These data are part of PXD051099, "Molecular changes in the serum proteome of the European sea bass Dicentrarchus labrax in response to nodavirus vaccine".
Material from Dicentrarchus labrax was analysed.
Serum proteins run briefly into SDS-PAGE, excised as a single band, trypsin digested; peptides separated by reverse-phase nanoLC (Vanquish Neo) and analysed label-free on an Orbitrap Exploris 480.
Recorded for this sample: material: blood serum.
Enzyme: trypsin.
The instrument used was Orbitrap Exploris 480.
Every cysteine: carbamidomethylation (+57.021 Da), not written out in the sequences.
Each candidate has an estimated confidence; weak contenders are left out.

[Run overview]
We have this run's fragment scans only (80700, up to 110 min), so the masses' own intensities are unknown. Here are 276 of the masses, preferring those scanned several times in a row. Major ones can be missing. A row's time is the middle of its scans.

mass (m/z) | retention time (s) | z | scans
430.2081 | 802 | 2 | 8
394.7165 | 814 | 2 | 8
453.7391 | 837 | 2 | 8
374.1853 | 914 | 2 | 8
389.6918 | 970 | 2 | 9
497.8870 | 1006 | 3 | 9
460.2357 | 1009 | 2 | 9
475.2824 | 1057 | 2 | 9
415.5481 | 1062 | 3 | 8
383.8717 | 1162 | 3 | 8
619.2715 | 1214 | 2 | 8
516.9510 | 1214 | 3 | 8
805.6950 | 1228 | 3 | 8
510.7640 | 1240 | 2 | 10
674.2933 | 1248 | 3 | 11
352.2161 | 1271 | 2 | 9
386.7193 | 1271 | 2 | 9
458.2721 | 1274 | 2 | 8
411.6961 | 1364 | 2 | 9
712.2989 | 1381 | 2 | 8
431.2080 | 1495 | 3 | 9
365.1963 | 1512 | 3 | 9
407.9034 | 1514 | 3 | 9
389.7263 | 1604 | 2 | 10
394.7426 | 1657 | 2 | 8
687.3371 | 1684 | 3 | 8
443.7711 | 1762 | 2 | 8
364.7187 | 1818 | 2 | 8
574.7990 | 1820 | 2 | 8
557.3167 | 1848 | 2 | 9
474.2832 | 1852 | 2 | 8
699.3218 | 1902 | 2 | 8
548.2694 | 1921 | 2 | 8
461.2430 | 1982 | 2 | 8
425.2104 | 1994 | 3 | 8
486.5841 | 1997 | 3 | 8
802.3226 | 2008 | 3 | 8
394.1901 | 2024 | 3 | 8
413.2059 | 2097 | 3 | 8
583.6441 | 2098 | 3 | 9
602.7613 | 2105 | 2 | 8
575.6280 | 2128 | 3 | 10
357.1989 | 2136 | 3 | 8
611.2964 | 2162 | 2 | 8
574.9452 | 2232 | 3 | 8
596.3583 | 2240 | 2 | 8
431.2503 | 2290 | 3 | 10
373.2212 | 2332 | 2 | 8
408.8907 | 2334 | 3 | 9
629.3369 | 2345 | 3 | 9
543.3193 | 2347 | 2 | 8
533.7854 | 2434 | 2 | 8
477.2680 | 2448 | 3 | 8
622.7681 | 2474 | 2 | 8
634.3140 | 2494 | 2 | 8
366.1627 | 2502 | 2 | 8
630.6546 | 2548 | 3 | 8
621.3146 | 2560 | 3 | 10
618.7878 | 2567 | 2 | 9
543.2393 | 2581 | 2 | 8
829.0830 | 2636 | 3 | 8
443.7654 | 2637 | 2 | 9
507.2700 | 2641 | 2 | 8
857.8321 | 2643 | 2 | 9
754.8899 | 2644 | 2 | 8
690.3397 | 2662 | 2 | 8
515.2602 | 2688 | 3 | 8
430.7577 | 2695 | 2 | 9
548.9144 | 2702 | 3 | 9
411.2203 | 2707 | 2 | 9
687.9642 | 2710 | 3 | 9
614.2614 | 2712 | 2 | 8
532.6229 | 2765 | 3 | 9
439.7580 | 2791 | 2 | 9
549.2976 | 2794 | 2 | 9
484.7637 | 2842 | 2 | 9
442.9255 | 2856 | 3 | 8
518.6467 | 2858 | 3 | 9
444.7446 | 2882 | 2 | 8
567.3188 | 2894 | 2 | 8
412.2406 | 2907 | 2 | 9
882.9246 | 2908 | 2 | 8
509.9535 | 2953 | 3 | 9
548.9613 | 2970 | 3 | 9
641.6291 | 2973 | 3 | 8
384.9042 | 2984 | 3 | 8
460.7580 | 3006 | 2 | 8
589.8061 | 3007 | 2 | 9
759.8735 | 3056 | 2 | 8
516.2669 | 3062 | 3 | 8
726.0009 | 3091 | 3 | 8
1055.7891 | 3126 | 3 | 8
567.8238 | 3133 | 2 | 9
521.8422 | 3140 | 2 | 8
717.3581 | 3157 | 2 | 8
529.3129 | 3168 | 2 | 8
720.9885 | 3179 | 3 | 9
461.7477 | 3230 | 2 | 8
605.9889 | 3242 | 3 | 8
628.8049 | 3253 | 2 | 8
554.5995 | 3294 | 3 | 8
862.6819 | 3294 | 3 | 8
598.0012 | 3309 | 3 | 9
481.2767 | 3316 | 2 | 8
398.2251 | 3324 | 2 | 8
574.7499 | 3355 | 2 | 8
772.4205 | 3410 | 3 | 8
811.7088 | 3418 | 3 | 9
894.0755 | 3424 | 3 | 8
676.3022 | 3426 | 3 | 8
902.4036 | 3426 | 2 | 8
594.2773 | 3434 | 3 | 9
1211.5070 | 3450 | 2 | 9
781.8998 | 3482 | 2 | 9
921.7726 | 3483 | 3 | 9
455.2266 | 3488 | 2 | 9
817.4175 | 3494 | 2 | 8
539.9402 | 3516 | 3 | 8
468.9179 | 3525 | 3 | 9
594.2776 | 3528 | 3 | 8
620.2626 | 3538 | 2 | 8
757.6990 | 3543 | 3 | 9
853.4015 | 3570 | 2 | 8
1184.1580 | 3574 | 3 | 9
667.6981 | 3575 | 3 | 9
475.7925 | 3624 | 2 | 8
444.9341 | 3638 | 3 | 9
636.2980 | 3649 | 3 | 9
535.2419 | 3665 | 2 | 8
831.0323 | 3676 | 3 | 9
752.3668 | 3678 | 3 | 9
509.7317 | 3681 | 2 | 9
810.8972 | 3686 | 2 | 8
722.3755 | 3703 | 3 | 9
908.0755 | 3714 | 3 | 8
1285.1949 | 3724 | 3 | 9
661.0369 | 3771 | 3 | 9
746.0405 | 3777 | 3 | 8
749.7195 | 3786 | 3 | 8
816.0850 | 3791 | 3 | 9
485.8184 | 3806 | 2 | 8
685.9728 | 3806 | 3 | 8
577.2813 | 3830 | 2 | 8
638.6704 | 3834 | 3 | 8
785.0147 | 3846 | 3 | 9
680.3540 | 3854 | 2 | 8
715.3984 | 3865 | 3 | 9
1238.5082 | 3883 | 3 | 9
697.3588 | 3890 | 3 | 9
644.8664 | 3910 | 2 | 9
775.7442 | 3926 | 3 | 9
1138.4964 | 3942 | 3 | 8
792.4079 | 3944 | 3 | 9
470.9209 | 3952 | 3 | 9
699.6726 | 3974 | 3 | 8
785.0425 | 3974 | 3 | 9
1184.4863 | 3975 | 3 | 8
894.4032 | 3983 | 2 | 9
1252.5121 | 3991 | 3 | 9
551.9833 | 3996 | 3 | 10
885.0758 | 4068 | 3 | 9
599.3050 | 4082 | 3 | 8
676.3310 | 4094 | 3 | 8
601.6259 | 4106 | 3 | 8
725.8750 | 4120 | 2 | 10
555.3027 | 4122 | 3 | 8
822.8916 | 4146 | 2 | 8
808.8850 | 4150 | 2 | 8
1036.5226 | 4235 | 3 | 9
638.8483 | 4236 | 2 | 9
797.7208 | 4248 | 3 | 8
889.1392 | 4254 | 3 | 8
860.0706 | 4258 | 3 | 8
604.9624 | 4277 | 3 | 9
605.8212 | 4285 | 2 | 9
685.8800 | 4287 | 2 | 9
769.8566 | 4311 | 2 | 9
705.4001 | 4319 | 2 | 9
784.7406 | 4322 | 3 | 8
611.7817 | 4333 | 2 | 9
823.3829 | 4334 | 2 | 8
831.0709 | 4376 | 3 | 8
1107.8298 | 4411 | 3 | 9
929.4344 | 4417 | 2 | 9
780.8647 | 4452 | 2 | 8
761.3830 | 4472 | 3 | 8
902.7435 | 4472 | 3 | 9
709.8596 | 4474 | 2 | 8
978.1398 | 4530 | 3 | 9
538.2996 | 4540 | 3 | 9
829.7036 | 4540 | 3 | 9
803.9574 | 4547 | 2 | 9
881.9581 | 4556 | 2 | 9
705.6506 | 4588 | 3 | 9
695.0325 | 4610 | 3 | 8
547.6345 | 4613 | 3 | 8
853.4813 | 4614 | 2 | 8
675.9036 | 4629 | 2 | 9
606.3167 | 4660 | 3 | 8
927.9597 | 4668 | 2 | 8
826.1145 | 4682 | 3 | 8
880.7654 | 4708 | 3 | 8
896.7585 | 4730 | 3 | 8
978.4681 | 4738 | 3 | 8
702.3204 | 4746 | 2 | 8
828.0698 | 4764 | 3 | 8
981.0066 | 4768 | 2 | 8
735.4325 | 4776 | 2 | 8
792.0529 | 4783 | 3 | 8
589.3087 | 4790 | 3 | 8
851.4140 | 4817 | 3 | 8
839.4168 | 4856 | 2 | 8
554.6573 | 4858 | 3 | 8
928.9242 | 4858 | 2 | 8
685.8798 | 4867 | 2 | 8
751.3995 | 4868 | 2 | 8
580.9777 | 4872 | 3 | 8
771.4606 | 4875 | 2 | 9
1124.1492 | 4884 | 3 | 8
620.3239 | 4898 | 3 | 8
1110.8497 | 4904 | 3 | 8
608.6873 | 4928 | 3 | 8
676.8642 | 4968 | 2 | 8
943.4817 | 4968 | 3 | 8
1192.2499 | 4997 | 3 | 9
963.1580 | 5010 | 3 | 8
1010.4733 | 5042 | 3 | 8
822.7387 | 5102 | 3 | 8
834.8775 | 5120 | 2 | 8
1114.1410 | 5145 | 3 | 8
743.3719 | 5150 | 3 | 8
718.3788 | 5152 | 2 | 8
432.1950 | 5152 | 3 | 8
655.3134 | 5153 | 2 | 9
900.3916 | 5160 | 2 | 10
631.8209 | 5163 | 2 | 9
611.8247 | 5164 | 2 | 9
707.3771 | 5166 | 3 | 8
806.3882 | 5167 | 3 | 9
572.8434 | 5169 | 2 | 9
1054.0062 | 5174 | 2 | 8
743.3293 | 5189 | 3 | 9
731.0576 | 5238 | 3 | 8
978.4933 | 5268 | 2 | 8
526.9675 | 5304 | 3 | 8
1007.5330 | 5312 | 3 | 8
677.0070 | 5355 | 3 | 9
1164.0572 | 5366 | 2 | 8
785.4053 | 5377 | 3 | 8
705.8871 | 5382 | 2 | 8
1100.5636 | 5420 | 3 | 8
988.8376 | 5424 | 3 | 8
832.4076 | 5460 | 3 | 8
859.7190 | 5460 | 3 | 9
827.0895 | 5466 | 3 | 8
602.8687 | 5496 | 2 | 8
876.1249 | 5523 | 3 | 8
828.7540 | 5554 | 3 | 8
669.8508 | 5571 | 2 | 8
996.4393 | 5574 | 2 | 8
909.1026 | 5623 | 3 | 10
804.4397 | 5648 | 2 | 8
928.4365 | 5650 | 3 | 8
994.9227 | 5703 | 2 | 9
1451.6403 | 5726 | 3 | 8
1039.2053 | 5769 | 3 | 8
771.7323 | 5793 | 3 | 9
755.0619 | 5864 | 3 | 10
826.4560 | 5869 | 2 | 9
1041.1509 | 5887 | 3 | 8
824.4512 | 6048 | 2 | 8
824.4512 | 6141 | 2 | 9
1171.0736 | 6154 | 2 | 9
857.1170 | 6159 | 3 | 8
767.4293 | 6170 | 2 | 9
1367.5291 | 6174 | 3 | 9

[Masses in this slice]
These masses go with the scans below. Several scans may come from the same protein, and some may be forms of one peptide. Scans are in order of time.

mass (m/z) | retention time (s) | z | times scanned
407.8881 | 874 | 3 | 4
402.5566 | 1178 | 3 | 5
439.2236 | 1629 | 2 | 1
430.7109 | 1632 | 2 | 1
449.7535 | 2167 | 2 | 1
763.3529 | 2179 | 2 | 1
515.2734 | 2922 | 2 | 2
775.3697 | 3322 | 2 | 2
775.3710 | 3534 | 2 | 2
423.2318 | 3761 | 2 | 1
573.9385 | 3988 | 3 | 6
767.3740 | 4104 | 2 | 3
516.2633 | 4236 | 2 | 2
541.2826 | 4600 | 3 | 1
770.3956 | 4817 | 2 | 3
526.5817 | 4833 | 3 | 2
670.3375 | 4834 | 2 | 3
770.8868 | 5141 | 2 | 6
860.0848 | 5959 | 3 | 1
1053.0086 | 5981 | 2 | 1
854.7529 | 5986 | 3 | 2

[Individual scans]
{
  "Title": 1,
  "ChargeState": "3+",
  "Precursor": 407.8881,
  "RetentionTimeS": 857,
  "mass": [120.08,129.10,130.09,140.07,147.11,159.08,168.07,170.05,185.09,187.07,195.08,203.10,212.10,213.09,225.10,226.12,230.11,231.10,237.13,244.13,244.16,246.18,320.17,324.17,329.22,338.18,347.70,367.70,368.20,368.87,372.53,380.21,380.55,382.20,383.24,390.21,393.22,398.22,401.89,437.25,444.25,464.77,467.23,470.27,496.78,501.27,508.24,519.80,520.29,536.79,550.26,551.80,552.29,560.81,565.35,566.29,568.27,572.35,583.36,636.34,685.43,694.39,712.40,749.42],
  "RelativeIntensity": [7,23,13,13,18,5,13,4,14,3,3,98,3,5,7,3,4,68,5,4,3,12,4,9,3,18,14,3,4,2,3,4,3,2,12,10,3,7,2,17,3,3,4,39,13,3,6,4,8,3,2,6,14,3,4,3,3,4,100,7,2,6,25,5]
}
Fragment assignments:
y_1: 147.11
y_2: 246.18
y_3: 393.22
y_4: 508.24
y_5: 636.34
y_6: 749.42
y_8++: 496.78
y_9++: 560.81
b_2: 230.11
y_1-H2O: 129.10
y_1-NH3: 130.09
y_3-CH4SO: 329.22
y_4-CH4SO: 444.25
y_5-CH4SO: 572.35
y_6-CH4SO: 685.43
y_8-CH4SO++: 464.77
y_9-H2O++: 551.80
y_9-NH3++: 552.29
b_2-H2O: 212.10
b_2-NH3: 213.09
prec-H2O+++: 401.89
Putative IDs:
1) TQN(deam)KIKDM(ox)VK: highly likely
Source protein: Serpin domain-containing protein (LOC127368456, A0A8C4H2Q1)

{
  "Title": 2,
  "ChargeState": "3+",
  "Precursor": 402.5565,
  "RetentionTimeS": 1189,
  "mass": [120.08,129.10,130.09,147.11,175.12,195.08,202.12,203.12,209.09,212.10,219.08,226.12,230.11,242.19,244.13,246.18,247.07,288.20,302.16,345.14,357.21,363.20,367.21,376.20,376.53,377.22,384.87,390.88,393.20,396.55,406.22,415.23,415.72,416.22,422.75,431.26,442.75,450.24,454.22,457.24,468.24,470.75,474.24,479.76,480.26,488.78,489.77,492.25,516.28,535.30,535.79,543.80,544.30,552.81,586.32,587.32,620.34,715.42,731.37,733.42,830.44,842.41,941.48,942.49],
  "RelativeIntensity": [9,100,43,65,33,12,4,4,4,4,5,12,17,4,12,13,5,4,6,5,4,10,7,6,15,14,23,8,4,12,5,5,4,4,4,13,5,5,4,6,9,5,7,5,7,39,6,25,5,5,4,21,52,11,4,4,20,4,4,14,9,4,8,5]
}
Relative to scan 1, this peptide measures about 15.99 Da lighter. Recurring here: that scan's b_2, y_1 and y_2. Shifted by that mass, divided by the ion's charge: that scan's y_3 to 377.22, y_4 to 492.25, y_5 to 620.34, y_6 to 733.42, y_8++ to 488.78.
Fragment assignments:
y_1: 147.11
y_2: 246.18
y_3: 377.22
y_4: 492.25
y_5: 620.34
y_6: 733.42
y_6++: 367.21
y_7++: 431.26
y_8++: 488.78
y_9++: 552.81
b_2: 230.11
b_3: 345.14
b_5: 586.32
b_7++: 415.23
y_1-H2O: 129.10
y_1-NH3: 130.09
y_4-H2O: 474.24
y_5-NH3++: 302.16
y_6-H2O: 715.42
y_7-NH3++: 422.75
y_8-NH3++: 480.26
y_9-H2O++: 543.80
y_9-NH3++: 544.30
b_2-H2O: 212.10
b_7-H2O++: 406.22
a_2: 202.12
prec-H2O+++: 396.55
DM-CO internal: 219.08
KI internal: 242.19
N(deam)K internal: 244.13
DM internal: 247.07
N(deam)KI internal: 357.21
Putative IDs:
1) TQN(deam)KIKDMVK: almost certain
Source protein: Serpin domain-containing protein (LOC127368456, A0A8C4H2Q1)

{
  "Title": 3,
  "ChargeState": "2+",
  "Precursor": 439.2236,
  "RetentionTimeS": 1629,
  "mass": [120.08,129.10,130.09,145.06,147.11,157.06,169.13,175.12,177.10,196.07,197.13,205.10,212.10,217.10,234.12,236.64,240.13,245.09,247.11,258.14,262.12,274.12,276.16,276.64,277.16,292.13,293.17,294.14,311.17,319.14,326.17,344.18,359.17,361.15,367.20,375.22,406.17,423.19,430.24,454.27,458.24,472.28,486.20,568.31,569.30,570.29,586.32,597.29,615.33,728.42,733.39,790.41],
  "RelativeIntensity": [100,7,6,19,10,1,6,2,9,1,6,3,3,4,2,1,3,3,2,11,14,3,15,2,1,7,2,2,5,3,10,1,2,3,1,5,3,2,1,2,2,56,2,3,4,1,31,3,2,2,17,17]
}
Fragment assignments:
y_1: 147.11
y_2: 276.16
y_3: 375.22
y_4: 472.28
y_4++: 236.64
y_5: 586.32
y_6: 733.39
y_6++: 367.20
y_7: 790.41
b_2: 145.06
b_3: 292.13
b_4: 406.17
y_1-H2O: 129.10
y_1-NH3: 130.09
y_2-H2O: 258.14
y_4-H2O: 454.27
y_5-H2O: 568.31
y_5-NH3: 569.30
b_3-H2O: 274.12
b_5-NH3: 486.20
PV-CO internal: 169.13
GF-CO internal: 177.10
PV internal: 197.13
GF internal: 205.10
NP internal: 212.10
FN-CO internal: 234.12
FN internal: 262.12
NPV internal: 311.17
GFN internal: 319.14
PVE internal: 326.17
FNP internal: 359.17
FNPV internal: 458.24
imm. F: 120.08
Putative IDs:
1) SGFNPVEK: almost certain
Source protein: Serpin domain-containing protein (LOC127368456, A0A8C4H2Q1)

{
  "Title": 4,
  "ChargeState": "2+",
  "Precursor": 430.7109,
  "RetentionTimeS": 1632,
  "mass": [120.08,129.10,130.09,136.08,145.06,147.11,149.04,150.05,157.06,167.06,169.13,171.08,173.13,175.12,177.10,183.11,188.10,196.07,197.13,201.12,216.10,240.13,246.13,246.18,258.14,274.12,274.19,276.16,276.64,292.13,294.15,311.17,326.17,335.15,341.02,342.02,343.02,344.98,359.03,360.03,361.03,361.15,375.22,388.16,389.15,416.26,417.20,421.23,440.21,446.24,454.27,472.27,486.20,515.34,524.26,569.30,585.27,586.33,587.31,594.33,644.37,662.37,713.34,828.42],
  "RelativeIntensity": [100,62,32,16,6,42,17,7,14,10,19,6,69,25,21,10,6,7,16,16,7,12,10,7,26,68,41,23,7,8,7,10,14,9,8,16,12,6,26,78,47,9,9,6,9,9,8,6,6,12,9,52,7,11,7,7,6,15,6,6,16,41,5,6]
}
Against scan 3, this peptide measures about 17.03 Da lighter. Shared peaks include scan 3's b_2, b_3, y_1, y_2, y_3 and y_4. Moved by the same mass: that scan's b_4 to 389.15, y_5 to 569.30.
Fragment assignments:
y_1: 147.11
y_2: 276.16
y_3: 375.22
y_4: 472.27
y_5: 569.30
b_2: 145.06
b_3: 292.13
b_4: 389.15
b_5: 486.20
b_6: 585.27
y_1-H2O: 129.10
y_1-NH3: 130.09
y_2-H2O: 258.14
y_4-H2O: 454.27
y_5-NH3++: 276.64
b_3-H2O: 274.12
N(-nh3)PV internal: 294.15
PVE internal: 326.17
imm. F: 120.08
Putative IDs:
1) SGFN(-nh3)PVEK: highly likely
Source protein: Serpin domain-containing protein (LOC127368456, A0A8C4H2Q1)

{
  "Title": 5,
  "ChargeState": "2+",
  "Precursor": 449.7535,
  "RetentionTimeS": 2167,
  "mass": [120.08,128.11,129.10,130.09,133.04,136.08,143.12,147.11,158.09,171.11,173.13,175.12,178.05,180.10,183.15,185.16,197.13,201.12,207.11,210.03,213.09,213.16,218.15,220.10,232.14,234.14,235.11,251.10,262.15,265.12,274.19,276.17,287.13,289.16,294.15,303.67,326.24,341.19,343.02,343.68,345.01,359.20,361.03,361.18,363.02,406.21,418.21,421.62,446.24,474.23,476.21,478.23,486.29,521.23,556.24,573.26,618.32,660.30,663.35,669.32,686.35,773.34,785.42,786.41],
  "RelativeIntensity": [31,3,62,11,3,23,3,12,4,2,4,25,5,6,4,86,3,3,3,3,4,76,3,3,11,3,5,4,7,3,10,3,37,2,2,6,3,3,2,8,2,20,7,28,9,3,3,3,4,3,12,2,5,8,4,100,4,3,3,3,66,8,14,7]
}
Fragment assignments:
y_1: 175.12
y_2: 232.14
y_3: 361.18
y_4: 476.21
y_5: 573.26
y_5++: 287.13
y_6: 686.35
y_6++: 343.68
y_7: 785.42
b_2: 213.16
b_3: 326.24
y_1-NH3: 158.09
y_5-NH3: 556.24
y_6-NH3: 669.32
a_2: 185.16
PD internal: 213.09
Putative IDs:
1) IVLPDEGR: almost certain
Source protein: Serpin domain-containing protein (LOC127368456, A0A8C4H2Q1)

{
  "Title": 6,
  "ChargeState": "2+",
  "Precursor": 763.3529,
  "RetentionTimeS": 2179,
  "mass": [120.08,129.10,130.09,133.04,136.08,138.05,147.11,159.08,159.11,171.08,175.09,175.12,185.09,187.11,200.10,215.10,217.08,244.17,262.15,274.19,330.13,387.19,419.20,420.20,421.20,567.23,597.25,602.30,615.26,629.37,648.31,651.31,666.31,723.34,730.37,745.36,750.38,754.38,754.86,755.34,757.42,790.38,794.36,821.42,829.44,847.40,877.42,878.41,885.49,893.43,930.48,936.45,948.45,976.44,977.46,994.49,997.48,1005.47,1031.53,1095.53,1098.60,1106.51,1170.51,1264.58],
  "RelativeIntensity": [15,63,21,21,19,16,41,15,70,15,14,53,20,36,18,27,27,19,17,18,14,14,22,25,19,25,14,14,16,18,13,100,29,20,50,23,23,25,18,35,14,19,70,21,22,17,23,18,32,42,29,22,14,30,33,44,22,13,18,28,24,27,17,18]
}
Fragment assignments:
y_1: 175.12
y_4: 567.23
y_5: 666.31
y_6: 794.36
y_7: 893.43
y_8: 994.49
y_9: 1095.53
b_2: 215.10
b_3: 330.13
y_5-CH4SO: 602.30
y_6-CH4SO: 730.37
y_7-CH4SO: 829.44
y_8-CH4SO: 930.48
y_8-NH3: 977.46
y_9-CH4SO: 1031.53
b_6-H2O: 615.26
a_2: 187.11
Putative IDs:
1) VDDTTTVQVNM(ox)MR: about even
2) VDDTTTVQVNMM(ox)R: about even
The fragments leave the site open.
Source protein: Serpin domain-containing protein (LOC127368456, A0A8C4H2Q1)

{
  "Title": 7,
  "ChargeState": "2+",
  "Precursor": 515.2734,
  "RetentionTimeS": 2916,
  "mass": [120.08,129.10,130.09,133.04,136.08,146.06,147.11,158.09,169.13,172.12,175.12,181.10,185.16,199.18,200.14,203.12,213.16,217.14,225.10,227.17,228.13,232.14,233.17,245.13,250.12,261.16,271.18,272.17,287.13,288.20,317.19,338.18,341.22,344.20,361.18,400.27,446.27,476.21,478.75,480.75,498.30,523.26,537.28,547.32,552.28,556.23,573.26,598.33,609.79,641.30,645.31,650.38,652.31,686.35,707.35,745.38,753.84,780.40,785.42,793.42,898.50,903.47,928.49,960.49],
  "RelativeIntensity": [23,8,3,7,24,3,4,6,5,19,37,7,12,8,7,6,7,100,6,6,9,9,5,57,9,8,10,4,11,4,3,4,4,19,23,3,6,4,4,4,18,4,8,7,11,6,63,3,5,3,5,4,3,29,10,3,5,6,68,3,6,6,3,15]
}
Against scan 5, the neutral mass is about 131.04 Da heavier. Recurring here: that scan's y_1, y_2, y_3, y_4, y_5, y_5++, y_6 and y_7. Shifted by that mass: that scan's b_2 to 344.20 (b_3 here).
Fragment assignments:
y_1: 175.12
y_2: 232.14
y_3: 361.18
y_4: 476.21
y_5: 573.26
y_5++: 287.13
y_6: 686.35
y_7: 785.42
y_8: 898.50
b_2: 245.13
b_3: 344.20
y_1-NH3: 158.09
y_5-NH3: 556.23
b_7-H2O: 780.40
a_2: 217.14
IV-CO internal: 185.16
IV internal: 213.16
Putative IDs:
1) MIVLPDEGR: almost certain
Source protein: Serpin domain-containing protein (LOC127368456, A0A8C4H2Q1)

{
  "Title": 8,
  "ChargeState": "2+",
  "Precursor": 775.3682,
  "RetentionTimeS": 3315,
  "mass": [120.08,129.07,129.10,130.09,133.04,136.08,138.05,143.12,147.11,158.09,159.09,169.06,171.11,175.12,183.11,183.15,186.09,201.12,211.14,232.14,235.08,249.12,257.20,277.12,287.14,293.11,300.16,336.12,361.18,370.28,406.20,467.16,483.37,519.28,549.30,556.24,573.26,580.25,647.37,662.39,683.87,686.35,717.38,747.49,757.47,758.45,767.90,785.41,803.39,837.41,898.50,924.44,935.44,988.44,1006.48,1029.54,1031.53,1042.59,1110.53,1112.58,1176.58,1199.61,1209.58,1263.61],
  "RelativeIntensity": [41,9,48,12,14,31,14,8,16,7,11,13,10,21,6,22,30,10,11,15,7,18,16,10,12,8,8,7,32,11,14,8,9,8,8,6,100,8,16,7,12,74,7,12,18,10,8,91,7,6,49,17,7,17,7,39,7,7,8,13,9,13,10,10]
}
Relative to scan 7, the neutral mass is about 520.19 Da heavier. Shared peaks include that scan's y_1, y_2, y_3, y_5, y_6, y_7 and y_8.
Fragment assignments:
y_1: 175.12
y_2: 232.14
y_3: 361.18
y_5: 573.26
y_6: 686.35
y_7: 785.41
y_8: 898.50
y_9: 1029.54
y_10: 1176.58
y_11: 1263.61
b_2: 186.09
b_3: 287.14
y_5-NH3: 556.24
y_10-CH4SO: 1112.58
y_11-CH4SO: 1199.61
b_2-NH3: 169.06
a_2: 158.09
LP-CO internal: 183.15
LP internal: 211.14
SM(ox) internal: 235.08
TSM(ox) internal: 336.12
TSM(ox)M internal: 467.16
Putative IDs:
1) GQTSM(ox)MIVLPDEGR: almost certain
Source protein: Serpin domain-containing protein (LOC127368456, A0A8C4H2Q1)

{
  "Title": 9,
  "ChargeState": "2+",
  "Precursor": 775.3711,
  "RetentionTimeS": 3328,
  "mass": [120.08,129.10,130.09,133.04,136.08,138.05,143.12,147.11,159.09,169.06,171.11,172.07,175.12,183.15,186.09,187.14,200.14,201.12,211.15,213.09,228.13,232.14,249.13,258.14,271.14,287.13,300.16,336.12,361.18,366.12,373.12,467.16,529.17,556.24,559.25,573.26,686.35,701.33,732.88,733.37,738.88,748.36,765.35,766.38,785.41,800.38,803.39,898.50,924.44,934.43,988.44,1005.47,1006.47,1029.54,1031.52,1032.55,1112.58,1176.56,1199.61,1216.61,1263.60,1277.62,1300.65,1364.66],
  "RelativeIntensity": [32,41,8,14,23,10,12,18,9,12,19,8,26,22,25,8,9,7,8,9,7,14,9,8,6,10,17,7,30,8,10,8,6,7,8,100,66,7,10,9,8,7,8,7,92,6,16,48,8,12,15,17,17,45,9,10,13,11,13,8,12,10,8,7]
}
Same precursor as scan 8 and at about the same time. The peaks in common include scan 8's y_3, y_5, y_6, y_7, y_8, y_9, y_10 and y_11.
Fragment assignments:
y_1: 175.12
y_2: 232.14
y_3: 361.18
y_5: 573.26
y_6: 686.35
y_7: 785.41
y_8: 898.50
y_9: 1029.54
y_10: 1176.56
y_11: 1263.60
y_12: 1364.66
b_2: 186.09
b_3: 287.13
y_5-NH3: 556.24
y_10-CH4SO: 1112.58
y_11-CH4SO: 1199.61
y_12-CH4SO: 1300.65
b_2-NH3: 169.06
b_7-CH4SO: 701.33
prec-H2O++: 766.38
LP-CO internal: 183.15
LP internal: 211.15
PD internal: 213.09
TSM(ox) internal: 336.12
SM(ox)M internal: 366.12
TSM(ox)M internal: 467.16
Putative IDs:
1) GQTSM(ox)MIVLPDEGR: almost certain
Source protein: Serpin domain-containing protein (LOC127368456, A0A8C4H2Q1)
Probably mixed in: VAEVCPDCSSPIAMDNAEVQK, 3+, precursor 774.01. Ions: y_1 147.11, b_2 171.11, b_3 300.16, b_5 559.25, y_7 803.39, y_8 934.43, y_9 1005.47

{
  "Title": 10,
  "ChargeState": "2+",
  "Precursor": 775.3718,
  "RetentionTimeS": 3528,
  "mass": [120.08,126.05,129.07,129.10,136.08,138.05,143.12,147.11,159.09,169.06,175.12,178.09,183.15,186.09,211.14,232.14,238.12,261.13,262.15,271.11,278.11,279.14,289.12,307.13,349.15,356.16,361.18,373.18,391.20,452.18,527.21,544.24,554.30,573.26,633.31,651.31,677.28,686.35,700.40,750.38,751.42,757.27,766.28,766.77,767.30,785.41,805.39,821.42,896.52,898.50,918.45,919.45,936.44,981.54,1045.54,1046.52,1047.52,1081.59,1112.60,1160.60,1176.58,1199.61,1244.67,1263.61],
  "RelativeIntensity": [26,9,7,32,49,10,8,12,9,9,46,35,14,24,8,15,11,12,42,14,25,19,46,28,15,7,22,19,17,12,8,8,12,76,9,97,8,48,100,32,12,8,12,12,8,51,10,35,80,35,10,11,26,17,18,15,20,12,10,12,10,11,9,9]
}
Same precursor as scan 9, but 3 min later. A modification may sit on another residue here, which would move the fragments between the two sites. Shared peaks include that scan's y_2, y_3, y_5, y_6, y_7, y_8, y_10 and y_11.
Fragment assignments:
y_1: 175.12
y_2: 232.14
y_3: 361.18
y_5: 573.26
y_6: 686.35
y_7: 785.41
y_8: 898.50
y_9: 1045.54
y_10: 1176.58
y_11: 1263.61
b_2: 186.09
y_9-CH4SO: 981.54
y_11-CH4SO: 1199.61
b_2-NH3: 169.06
b_4-H2O: 356.16
Putative IDs:
1) GQTSMM(ox)IVLPDEGR: almost certain
Source protein: Serpin domain-containing protein (LOC127368456, A0A8C4H2Q1)

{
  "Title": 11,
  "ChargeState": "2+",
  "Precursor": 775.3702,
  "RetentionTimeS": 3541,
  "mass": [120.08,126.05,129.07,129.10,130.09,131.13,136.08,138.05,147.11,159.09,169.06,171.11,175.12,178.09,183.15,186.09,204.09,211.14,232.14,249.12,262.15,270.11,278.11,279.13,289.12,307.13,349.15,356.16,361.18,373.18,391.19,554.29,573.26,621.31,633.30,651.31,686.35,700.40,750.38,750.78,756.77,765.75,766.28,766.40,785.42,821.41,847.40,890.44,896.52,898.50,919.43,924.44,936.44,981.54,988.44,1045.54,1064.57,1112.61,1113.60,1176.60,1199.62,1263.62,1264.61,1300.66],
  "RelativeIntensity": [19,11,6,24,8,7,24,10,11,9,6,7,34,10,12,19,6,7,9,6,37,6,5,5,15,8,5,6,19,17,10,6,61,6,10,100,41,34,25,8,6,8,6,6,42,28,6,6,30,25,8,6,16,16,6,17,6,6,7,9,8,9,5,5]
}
The same precursor as scan 9, but 4 min later. A modification may sit on another residue here, which would move the fragments between the two sites. Shared peaks include that scan's b_2, y_1, y_2, y_3, y_5, y_6, y_7 and y_8.
Fragment assignments:
y_1: 175.12
y_2: 232.14
y_3: 361.18
y_5: 573.26
y_6: 686.35
y_7: 785.42
y_8: 898.50
y_9: 1045.54
b_2: 186.09
y_9-CH4SO: 981.54
y_12-CH4SO: 1300.66
b_2-NH3: 169.06
b_3-NH3: 270.11
b_4-H2O: 356.16
Putative IDs:
1) GQTSMM(ox)IVLPDEGR: almost certain
Source protein: Serpin domain-containing protein (LOC127368456, A0A8C4H2Q1)

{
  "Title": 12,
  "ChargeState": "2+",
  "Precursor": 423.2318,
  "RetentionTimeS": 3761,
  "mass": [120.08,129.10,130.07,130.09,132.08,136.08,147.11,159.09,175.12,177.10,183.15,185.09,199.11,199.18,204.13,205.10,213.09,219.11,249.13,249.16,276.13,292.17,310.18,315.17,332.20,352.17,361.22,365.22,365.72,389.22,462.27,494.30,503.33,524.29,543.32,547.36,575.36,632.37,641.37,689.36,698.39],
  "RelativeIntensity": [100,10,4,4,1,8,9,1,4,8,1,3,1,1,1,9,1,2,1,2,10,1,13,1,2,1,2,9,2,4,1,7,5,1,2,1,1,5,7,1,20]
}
Fragment assignments:
y_1: 147.11
y_2: 310.18
y_4: 494.30
y_5: 641.37
y_6: 698.39
b_2: 205.10
b_3: 352.17
y_1-H2O: 129.10
y_1-NH3: 130.09
y_2-H2O: 292.17
a_2: 177.10
FA internal: 219.11
GFA internal: 276.13
FAL internal: 332.20
GFAL internal: 389.22
imm. F: 120.08
imm. Y: 136.08
Putative IDs:
1) FGFALYK: almost certain
Source protein: Serpin domain-containing protein (LOC127368456, A0A8C4H2Q1)

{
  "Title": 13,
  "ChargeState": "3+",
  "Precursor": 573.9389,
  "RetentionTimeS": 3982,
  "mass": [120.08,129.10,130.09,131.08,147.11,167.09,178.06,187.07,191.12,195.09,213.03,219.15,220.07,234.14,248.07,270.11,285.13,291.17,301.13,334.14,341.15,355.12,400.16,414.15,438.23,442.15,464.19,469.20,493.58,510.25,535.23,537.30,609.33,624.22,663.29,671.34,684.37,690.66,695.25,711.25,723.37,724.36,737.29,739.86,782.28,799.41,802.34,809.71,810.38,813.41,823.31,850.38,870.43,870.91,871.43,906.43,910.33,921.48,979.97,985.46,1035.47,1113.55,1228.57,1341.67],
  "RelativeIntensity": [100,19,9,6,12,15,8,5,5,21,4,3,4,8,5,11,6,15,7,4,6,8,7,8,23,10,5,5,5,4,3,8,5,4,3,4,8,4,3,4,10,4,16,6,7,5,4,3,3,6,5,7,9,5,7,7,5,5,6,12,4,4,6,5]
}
Fragment assignments:
y_1: 147.11
y_4: 510.25
y_5: 609.33
y_6: 723.37
y_7: 870.43
b_2: 301.13
b_3: 464.19
b_6: 737.29
b_7: 850.38
b_11++: 663.29
y_1-H2O: 129.10
y_1-NH3: 130.09
imm. F: 120.08
Putative IDs:
1) HYYSGEIFNVDFTK: almost certain
Source protein: Serpin domain-containing protein (LOC127368456, A0A8C4H2Q1)

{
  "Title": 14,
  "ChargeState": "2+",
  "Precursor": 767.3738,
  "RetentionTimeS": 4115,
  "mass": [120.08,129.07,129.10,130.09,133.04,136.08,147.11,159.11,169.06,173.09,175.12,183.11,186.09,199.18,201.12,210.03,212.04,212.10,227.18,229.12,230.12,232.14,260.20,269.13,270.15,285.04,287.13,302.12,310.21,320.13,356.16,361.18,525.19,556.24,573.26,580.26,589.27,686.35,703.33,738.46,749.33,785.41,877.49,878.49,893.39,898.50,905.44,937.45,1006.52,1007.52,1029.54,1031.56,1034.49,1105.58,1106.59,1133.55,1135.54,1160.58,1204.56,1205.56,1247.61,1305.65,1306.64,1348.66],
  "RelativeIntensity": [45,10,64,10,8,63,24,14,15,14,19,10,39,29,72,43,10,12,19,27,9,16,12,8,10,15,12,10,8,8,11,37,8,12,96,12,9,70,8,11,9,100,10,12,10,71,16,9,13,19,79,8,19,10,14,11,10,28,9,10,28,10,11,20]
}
Compared with scan 8, the neutral mass is about 15.99 Da lighter. Shared peaks include that scan's y_1, y_2, y_3, y_5, y_6, y_7, y_8 and y_9. Shifted by that mass: that scan's y_10 to 1160.58, y_11 to 1247.61.
Fragment assignments:
y_1: 175.12
y_2: 232.14
y_3: 361.18
y_5: 573.26
y_6: 686.35
y_7: 785.41
y_8: 898.50
y_9: 1029.54
y_10: 1160.58
y_11: 1247.61
y_12: 1348.66
b_2: 186.09
b_3: 287.13
b_7: 749.33
y_5-NH3: 556.24
b_2-NH3: 169.06
b_3-H2O: 269.13
b_4-H2O: 356.16
QT-H2O internal: 212.10
QT internal: 230.12
TSM-H2O internal: 302.12
VLP internal: 310.21
TSM internal: 320.13
Putative IDs:
1) GQTSMMIVLPDEGR: almost certain
Source protein: Serpin domain-containing protein (LOC127368456, A0A8C4H2Q1)

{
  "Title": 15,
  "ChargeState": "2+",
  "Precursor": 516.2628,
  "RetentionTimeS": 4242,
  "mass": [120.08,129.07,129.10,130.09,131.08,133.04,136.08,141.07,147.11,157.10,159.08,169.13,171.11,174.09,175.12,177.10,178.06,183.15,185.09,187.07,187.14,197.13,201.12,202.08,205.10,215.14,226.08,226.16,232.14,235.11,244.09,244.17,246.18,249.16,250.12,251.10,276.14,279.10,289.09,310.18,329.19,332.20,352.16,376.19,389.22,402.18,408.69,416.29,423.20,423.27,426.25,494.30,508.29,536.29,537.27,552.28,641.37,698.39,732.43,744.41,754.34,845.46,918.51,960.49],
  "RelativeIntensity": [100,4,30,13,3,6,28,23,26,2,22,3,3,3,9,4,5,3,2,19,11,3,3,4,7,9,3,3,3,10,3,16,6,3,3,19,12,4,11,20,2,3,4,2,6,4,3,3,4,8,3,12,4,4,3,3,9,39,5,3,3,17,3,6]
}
Relative to scan 12, the neutral mass is about 186.06 Da heavier. Recurring here: that scan's y_1, y_2, y_4, y_5 and y_6.
Fragment assignments:
y_1: 147.11
y_2: 310.18
y_4: 494.30
y_5: 641.37
y_6: 698.39
y_7: 845.46
y_8: 960.49
b_2: 187.07
y_1-H2O: 129.10
y_1-NH3: 130.09
a_2: 159.08
FG-CO internal: 177.10
FG internal: 205.10
GFA internal: 276.14
FAL internal: 332.20
FGF internal: 352.16
GFAL internal: 389.22
FGFA internal: 423.20
imm. F: 120.08
imm. Y: 136.08
Putative IDs:
1) ADFGFALYK: almost certain
Source protein: Serpin domain-containing protein (LOC127368456, A0A8C4H2Q1)

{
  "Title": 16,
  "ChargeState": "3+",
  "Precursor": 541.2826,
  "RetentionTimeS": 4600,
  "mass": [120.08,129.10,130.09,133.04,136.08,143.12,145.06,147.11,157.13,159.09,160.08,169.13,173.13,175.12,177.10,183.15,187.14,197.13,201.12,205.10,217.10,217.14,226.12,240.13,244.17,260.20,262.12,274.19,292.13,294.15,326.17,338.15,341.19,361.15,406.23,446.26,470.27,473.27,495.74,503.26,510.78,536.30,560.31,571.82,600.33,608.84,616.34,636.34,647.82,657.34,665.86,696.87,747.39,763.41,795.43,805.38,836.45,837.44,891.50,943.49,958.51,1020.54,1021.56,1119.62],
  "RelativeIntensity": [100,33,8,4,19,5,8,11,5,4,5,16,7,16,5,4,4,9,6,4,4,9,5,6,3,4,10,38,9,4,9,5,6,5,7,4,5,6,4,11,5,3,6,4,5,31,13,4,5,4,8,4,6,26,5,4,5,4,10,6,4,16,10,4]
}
Compared with scan 3, this peptide measures about 744.39 Da heavier. Shared peaks include scan 3's b_2 and b_3. Shifted by that mass, divided by the ion's charge: scan 3's y_1 to 891.50 (y_7 here), y_2 to 1020.54 (y_8 here), y_3 to 1119.62 (y_9 here), y_4++ to 608.84 (y_10++ here).
Fragment assignments:
y_1: 175.12
y_2: 274.19
y_4: 503.26
y_5: 616.34
y_6: 763.41
y_7: 891.50
y_7++: 446.26
y_8: 1020.54
y_8++: 510.78
y_9: 1119.62
y_9++: 560.31
y_10++: 608.84
y_11++: 665.86
b_2: 145.06
b_3: 292.13
y_11-NH3++: 657.34
PV-CO internal: 169.13
PV internal: 197.13
FN internal: 262.12
PVE internal: 326.17
imm. F: 120.08
Putative IDs:
1) SGFNPVEKFLNDVR: almost certain
Source protein: Serpin domain-containing protein (LOC127368456, A0A8C4H2Q1)

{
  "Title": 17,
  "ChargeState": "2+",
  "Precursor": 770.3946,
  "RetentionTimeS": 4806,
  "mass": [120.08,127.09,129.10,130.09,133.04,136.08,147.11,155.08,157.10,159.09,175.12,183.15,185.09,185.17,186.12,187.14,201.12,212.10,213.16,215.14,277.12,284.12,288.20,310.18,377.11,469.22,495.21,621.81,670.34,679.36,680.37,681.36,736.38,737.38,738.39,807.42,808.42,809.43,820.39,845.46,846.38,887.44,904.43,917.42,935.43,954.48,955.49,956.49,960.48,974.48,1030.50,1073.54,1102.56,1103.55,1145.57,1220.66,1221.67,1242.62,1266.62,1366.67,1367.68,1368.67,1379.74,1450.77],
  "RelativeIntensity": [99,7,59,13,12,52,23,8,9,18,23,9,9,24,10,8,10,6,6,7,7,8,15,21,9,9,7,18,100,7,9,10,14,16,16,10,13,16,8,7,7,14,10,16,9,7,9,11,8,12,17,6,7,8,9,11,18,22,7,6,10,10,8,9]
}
Relative to scan 15, the neutral mass is about 508.26 Da heavier. The peaks in common include that scan's y_1, y_2, y_7 and y_8.
Fragment assignments:
y_1: 147.11
y_2: 310.18
y_7: 845.46
y_8: 960.48
y_10: 1145.57
y_11: 1242.62
y_11++: 621.81
y_12++: 670.34
b_2: 201.12
y_1-H2O: 129.10
y_1-NH3: 130.09
y_6-NH3: 681.36
imm. F: 120.08
imm. Y: 136.08
Putative IDs:
1) LSPPNADFGFALYK: almost certain
Source protein: Serpin domain-containing protein (LOC127368456, A0A8C4H2Q1)

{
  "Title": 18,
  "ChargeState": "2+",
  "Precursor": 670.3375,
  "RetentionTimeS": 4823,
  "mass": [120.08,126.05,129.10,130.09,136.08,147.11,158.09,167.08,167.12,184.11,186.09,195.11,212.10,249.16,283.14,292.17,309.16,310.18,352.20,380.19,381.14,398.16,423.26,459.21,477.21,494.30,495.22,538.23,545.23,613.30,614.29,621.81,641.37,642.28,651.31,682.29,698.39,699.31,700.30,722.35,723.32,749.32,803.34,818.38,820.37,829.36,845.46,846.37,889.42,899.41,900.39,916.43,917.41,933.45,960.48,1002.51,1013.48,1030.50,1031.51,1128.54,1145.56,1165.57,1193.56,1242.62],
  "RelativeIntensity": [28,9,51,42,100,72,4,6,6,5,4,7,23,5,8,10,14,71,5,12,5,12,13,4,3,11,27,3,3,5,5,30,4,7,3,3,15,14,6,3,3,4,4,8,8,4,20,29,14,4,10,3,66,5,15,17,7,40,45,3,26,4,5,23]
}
Against scan 17, this peptide measures about 200.11 Da lighter. Shared peaks include scan 17's y_1, y_2, y_7, y_8, y_10, y_11 and y_11++.
Fragment assignments:
y_1: 147.11
y_2: 310.18
y_3: 423.26
y_4: 494.30
y_5: 641.37
y_6: 698.39
y_7: 845.46
y_8: 960.48
y_9: 1031.51
y_10: 1145.56
y_11: 1242.62
y_11++: 621.81
b_2: 195.11
b_3: 309.16
b_4: 380.19
b_5: 495.22
b_7: 699.31
b_8: 846.37
b_9: 917.41
b_10: 1030.50
b_11: 1193.56
y_1-H2O: 129.10
y_1-NH3: 130.09
y_2-H2O: 292.17
y_10-NH3: 1128.54
y_11-NH3++: 613.30
b_5-H2O: 477.21
b_7-NH3: 682.29
b_8-NH3: 829.36
b_9-H2O: 899.41
b_9-NH3: 900.39
b_10-NH3: 1013.48
a_2: 167.12
a_8: 818.38
a_9: 889.42
a_10: 1002.51
a_11: 1165.57
NA-CO internal: 158.09
PN-CO internal: 184.11
NA internal: 186.09
PN internal: 212.10
PNA internal: 283.14
PNAD internal: 398.16
PNADF internal: 545.23
imm. F: 120.08
imm. Y: 136.08
Putative IDs:
1) PPNADFGFALYK: almost certain
Source protein: Serpin domain-containing protein (LOC127368456, A0A8C4H2Q1)

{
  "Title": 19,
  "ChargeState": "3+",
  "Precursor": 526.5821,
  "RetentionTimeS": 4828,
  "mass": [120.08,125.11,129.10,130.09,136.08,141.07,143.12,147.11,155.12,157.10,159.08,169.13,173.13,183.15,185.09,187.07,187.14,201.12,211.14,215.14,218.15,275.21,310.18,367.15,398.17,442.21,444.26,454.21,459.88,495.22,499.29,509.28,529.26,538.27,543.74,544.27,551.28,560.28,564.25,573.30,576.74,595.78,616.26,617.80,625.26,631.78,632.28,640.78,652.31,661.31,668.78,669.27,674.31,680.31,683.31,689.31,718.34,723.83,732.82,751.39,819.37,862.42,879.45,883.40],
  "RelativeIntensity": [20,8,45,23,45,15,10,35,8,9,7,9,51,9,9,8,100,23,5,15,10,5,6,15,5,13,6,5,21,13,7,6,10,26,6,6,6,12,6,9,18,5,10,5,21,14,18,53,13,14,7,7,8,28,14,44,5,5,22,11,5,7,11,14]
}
Fragment assignments: nothing assigned
Putative IDs: unknown

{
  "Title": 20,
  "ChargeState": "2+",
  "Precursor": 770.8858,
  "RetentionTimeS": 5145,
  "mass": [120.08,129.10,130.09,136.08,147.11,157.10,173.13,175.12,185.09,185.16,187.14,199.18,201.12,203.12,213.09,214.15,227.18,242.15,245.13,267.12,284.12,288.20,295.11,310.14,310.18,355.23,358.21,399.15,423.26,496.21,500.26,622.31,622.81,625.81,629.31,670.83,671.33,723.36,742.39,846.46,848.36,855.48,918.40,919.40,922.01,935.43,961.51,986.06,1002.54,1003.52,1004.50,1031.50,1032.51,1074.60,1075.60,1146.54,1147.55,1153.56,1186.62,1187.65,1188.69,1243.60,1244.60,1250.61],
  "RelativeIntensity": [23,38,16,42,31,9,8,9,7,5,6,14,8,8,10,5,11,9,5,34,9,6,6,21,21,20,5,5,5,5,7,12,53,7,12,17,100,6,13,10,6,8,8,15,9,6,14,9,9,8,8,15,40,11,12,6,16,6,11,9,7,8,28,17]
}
Fragment assignments:
y_1: 147.11
y_2: 310.18
y_3: 423.26
y_10: 1146.54
y_11: 1243.60
y_11++: 622.31
y_12++: 670.83
b_2: 201.12
y_1-H2O: 129.10
y_1-NH3: 130.09
a_2: 173.13
PN(deam)A internal: 284.12
PPN(deam) internal: 310.14
PN(deam)AD internal: 399.15
PPN(deam)AD internal: 496.21
imm. F: 120.08
imm. Y: 136.08
Putative IDs:
1) LSPPN(deam)ADFGFALYK: less likely
Source protein: Serpin domain-containing protein (LOC127368456, A0A8C4H2Q1), if the peptide is right

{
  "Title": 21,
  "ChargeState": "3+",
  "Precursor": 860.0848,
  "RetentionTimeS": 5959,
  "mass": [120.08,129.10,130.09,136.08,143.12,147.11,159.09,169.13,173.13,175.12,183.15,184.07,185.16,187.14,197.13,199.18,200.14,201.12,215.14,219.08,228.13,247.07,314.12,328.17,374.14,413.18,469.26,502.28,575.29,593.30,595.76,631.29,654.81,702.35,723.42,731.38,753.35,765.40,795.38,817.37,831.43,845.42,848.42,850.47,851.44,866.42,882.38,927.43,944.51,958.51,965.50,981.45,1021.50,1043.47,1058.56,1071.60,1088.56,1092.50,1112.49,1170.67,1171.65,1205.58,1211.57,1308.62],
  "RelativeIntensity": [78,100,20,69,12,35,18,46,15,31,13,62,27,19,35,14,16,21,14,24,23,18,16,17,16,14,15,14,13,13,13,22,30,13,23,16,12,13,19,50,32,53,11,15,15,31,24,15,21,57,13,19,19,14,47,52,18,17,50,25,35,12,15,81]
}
Fragment assignments:
y_1: 175.12
b_2: 247.07
b_6: 702.35
b_7: 817.37
b_9: 1043.47
b_10++: 595.76
a_2: 219.08
imm. F: 120.08
imm. Y: 136.08
Putative IDs:
1) DMVKDLDPEM(ox)AMVLINYVYFR: more likely than not
2) DMVKDLDPEMAM(ox)VLINYVYFR: less likely
The fragments leave the site open.
Source protein: Serpin domain-containing protein (LOC127368456, A0A8C4H2Q1)

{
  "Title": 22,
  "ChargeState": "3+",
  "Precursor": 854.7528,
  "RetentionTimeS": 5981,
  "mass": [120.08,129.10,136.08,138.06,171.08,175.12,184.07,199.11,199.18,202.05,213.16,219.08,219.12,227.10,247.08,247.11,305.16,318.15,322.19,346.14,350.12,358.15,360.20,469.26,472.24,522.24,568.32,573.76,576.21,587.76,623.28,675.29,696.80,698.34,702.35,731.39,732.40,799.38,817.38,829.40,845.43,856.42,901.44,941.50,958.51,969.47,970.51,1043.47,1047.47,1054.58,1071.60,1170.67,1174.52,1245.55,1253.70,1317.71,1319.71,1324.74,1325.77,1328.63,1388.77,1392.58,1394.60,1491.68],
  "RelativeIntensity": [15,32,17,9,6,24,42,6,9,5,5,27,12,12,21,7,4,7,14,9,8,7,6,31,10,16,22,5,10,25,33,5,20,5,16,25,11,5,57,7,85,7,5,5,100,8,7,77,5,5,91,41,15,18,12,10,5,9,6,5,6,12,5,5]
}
Fragment assignments:
y_1: 175.12
y_2: 322.19
y_10: 1317.71
b_2: 247.08
b_3: 346.14
b_6: 702.35
b_7: 817.38
b_9: 1043.47
b_9++: 522.24
b_10: 1174.52
b_10++: 587.76
b_11: 1245.55
b_11++: 623.28
y_2-NH3: 305.16
a_2: 219.08
a_3: 318.15
KDLD internal: 472.24
imm. F: 120.08
imm. Y: 136.08
Putative IDs:
1) DMVKDLDPEMAMVLINYVYFR: highly likely
Source protein: Serpin domain-containing protein (LOC127368456, A0A8C4H2Q1)

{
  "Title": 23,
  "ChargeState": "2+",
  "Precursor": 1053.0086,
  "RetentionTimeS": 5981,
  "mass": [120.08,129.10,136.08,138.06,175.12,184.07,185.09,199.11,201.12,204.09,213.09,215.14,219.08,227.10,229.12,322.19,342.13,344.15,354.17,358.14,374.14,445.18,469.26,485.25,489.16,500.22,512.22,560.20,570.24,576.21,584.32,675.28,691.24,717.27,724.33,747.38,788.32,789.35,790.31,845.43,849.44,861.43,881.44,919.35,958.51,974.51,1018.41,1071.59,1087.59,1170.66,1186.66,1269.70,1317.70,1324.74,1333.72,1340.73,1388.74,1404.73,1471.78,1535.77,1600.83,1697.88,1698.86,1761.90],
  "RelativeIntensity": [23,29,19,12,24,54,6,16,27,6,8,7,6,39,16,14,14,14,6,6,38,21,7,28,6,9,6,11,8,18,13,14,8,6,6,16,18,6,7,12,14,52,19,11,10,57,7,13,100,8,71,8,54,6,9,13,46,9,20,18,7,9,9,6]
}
Relative to scan 22, the neutral mass is about 457.23 Da lighter. Shared peaks include scan 22's y_1, y_2 and y_10. Moved by the same mass: scan 22's b_10 to 717.27 (b_6 here).
Fragment assignments:
y_1: 175.12
y_2: 322.19
y_3: 485.25
y_4: 584.32
y_5: 747.38
y_6: 861.43
y_7: 974.51
y_8: 1087.59
y_9: 1186.66
y_10: 1317.70
y_11: 1388.74
y_12: 1535.77
y_14++: 881.44
b_2: 229.12
b_3: 344.15
b_5: 570.24
b_6: 717.27
b_8: 919.35
y_12-CH4SO: 1471.78
y_14-CH4SO: 1697.88
y_14-CH4SO++: 849.44
a_2: 201.12
DP-CO internal: 185.09
PE-CO internal: 199.11
DP internal: 213.09
M(ox)A internal: 219.08
PE internal: 227.10
DPE internal: 342.13
PEM(ox) internal: 374.14
PEM(ox)A internal: 445.18
DPEM(ox) internal: 489.16
PEM(ox)AM internal: 576.21
PEM(ox)AMV internal: 675.28
imm. F: 120.08
imm. Y: 136.08
Putative IDs:
1) DLDPEM(ox)AMVLINYVYFR: almost certain
Source protein: Serpin domain-containing protein (LOC127368456, A0A8C4H2Q1)

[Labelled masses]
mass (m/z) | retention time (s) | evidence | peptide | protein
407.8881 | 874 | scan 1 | TQN(deam)KIKDM(ox)VK | Serpin domain-containing protein (A0A8C4H2Q1)
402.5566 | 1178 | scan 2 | TQN(deam)KIKDMVK | Serpin domain-containing protein (A0A8C4H2Q1)
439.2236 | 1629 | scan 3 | SGFNPVEK | Serpin domain-containing protein (A0A8C4H2Q1)
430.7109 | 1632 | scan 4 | SGFN(-nh3)PVEK | Serpin domain-containing protein (A0A8C4H2Q1)
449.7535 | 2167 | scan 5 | IVLPDEGR | Serpin domain-containing protein (A0A8C4H2Q1)
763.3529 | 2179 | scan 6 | VDDTTTVQVNM(ox)MR (site uncertain) | Serpin domain-containing protein (A0A8C4H2Q1)
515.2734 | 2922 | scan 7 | MIVLPDEGR | Serpin domain-containing protein (A0A8C4H2Q1)
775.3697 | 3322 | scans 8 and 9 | GQTSM(ox)MIVLPDEGR | Serpin domain-containing protein (A0A8C4H2Q1)
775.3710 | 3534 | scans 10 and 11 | GQTSMM(ox)IVLPDEGR | Serpin domain-containing protein (A0A8C4H2Q1)
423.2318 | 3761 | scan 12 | FGFALYK | Serpin domain-containing protein (A0A8C4H2Q1)
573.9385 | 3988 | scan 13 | HYYSGEIFNVDFTK | Serpin domain-containing protein (A0A8C4H2Q1)
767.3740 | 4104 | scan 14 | GQTSMMIVLPDEGR | Serpin domain-containing protein (A0A8C4H2Q1)
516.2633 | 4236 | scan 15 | ADFGFALYK | Serpin domain-containing protein (A0A8C4H2Q1)
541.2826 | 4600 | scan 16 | SGFNPVEKFLNDVR | Serpin domain-containing protein (A0A8C4H2Q1)
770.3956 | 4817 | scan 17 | LSPPNADFGFALYK | Serpin domain-containing protein (A0A8C4H2Q1)
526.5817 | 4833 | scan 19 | unknown | -
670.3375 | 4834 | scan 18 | PPNADFGFALYK | Serpin domain-containing protein (A0A8C4H2Q1)
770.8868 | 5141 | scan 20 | LSPPN(deam)ADFGFALYK (only a guess) | Serpin domain-containing protein (A0A8C4H2Q1), if the peptide is right
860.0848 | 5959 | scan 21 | DMVKDLDPEM(ox)AMVLINYVYFR (site uncertain) | Serpin domain-containing protein (A0A8C4H2Q1)
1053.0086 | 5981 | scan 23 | DLDPEM(ox)AMVLINYVYFR | Serpin domain-containing protein (A0A8C4H2Q1)
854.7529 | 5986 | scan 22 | DMVKDLDPEMAMVLINYVYFR | Serpin domain-containing protein (A0A8C4H2Q1)

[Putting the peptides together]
- Scans 1, 2, 3, 4, 5, 6, 7, 8, 9, 10, 11, 12, 13, 14, 15, 16, 17, 18, 21, 22 and 23: 14 peptides of Serpin domain-containing protein (LOC127368456, A0A8C4H2Q1). These scans cover residues 44-57, 139-166, 182-208, 227-239 and 263-276 of its 411 residues. Scan 20 may belong here too.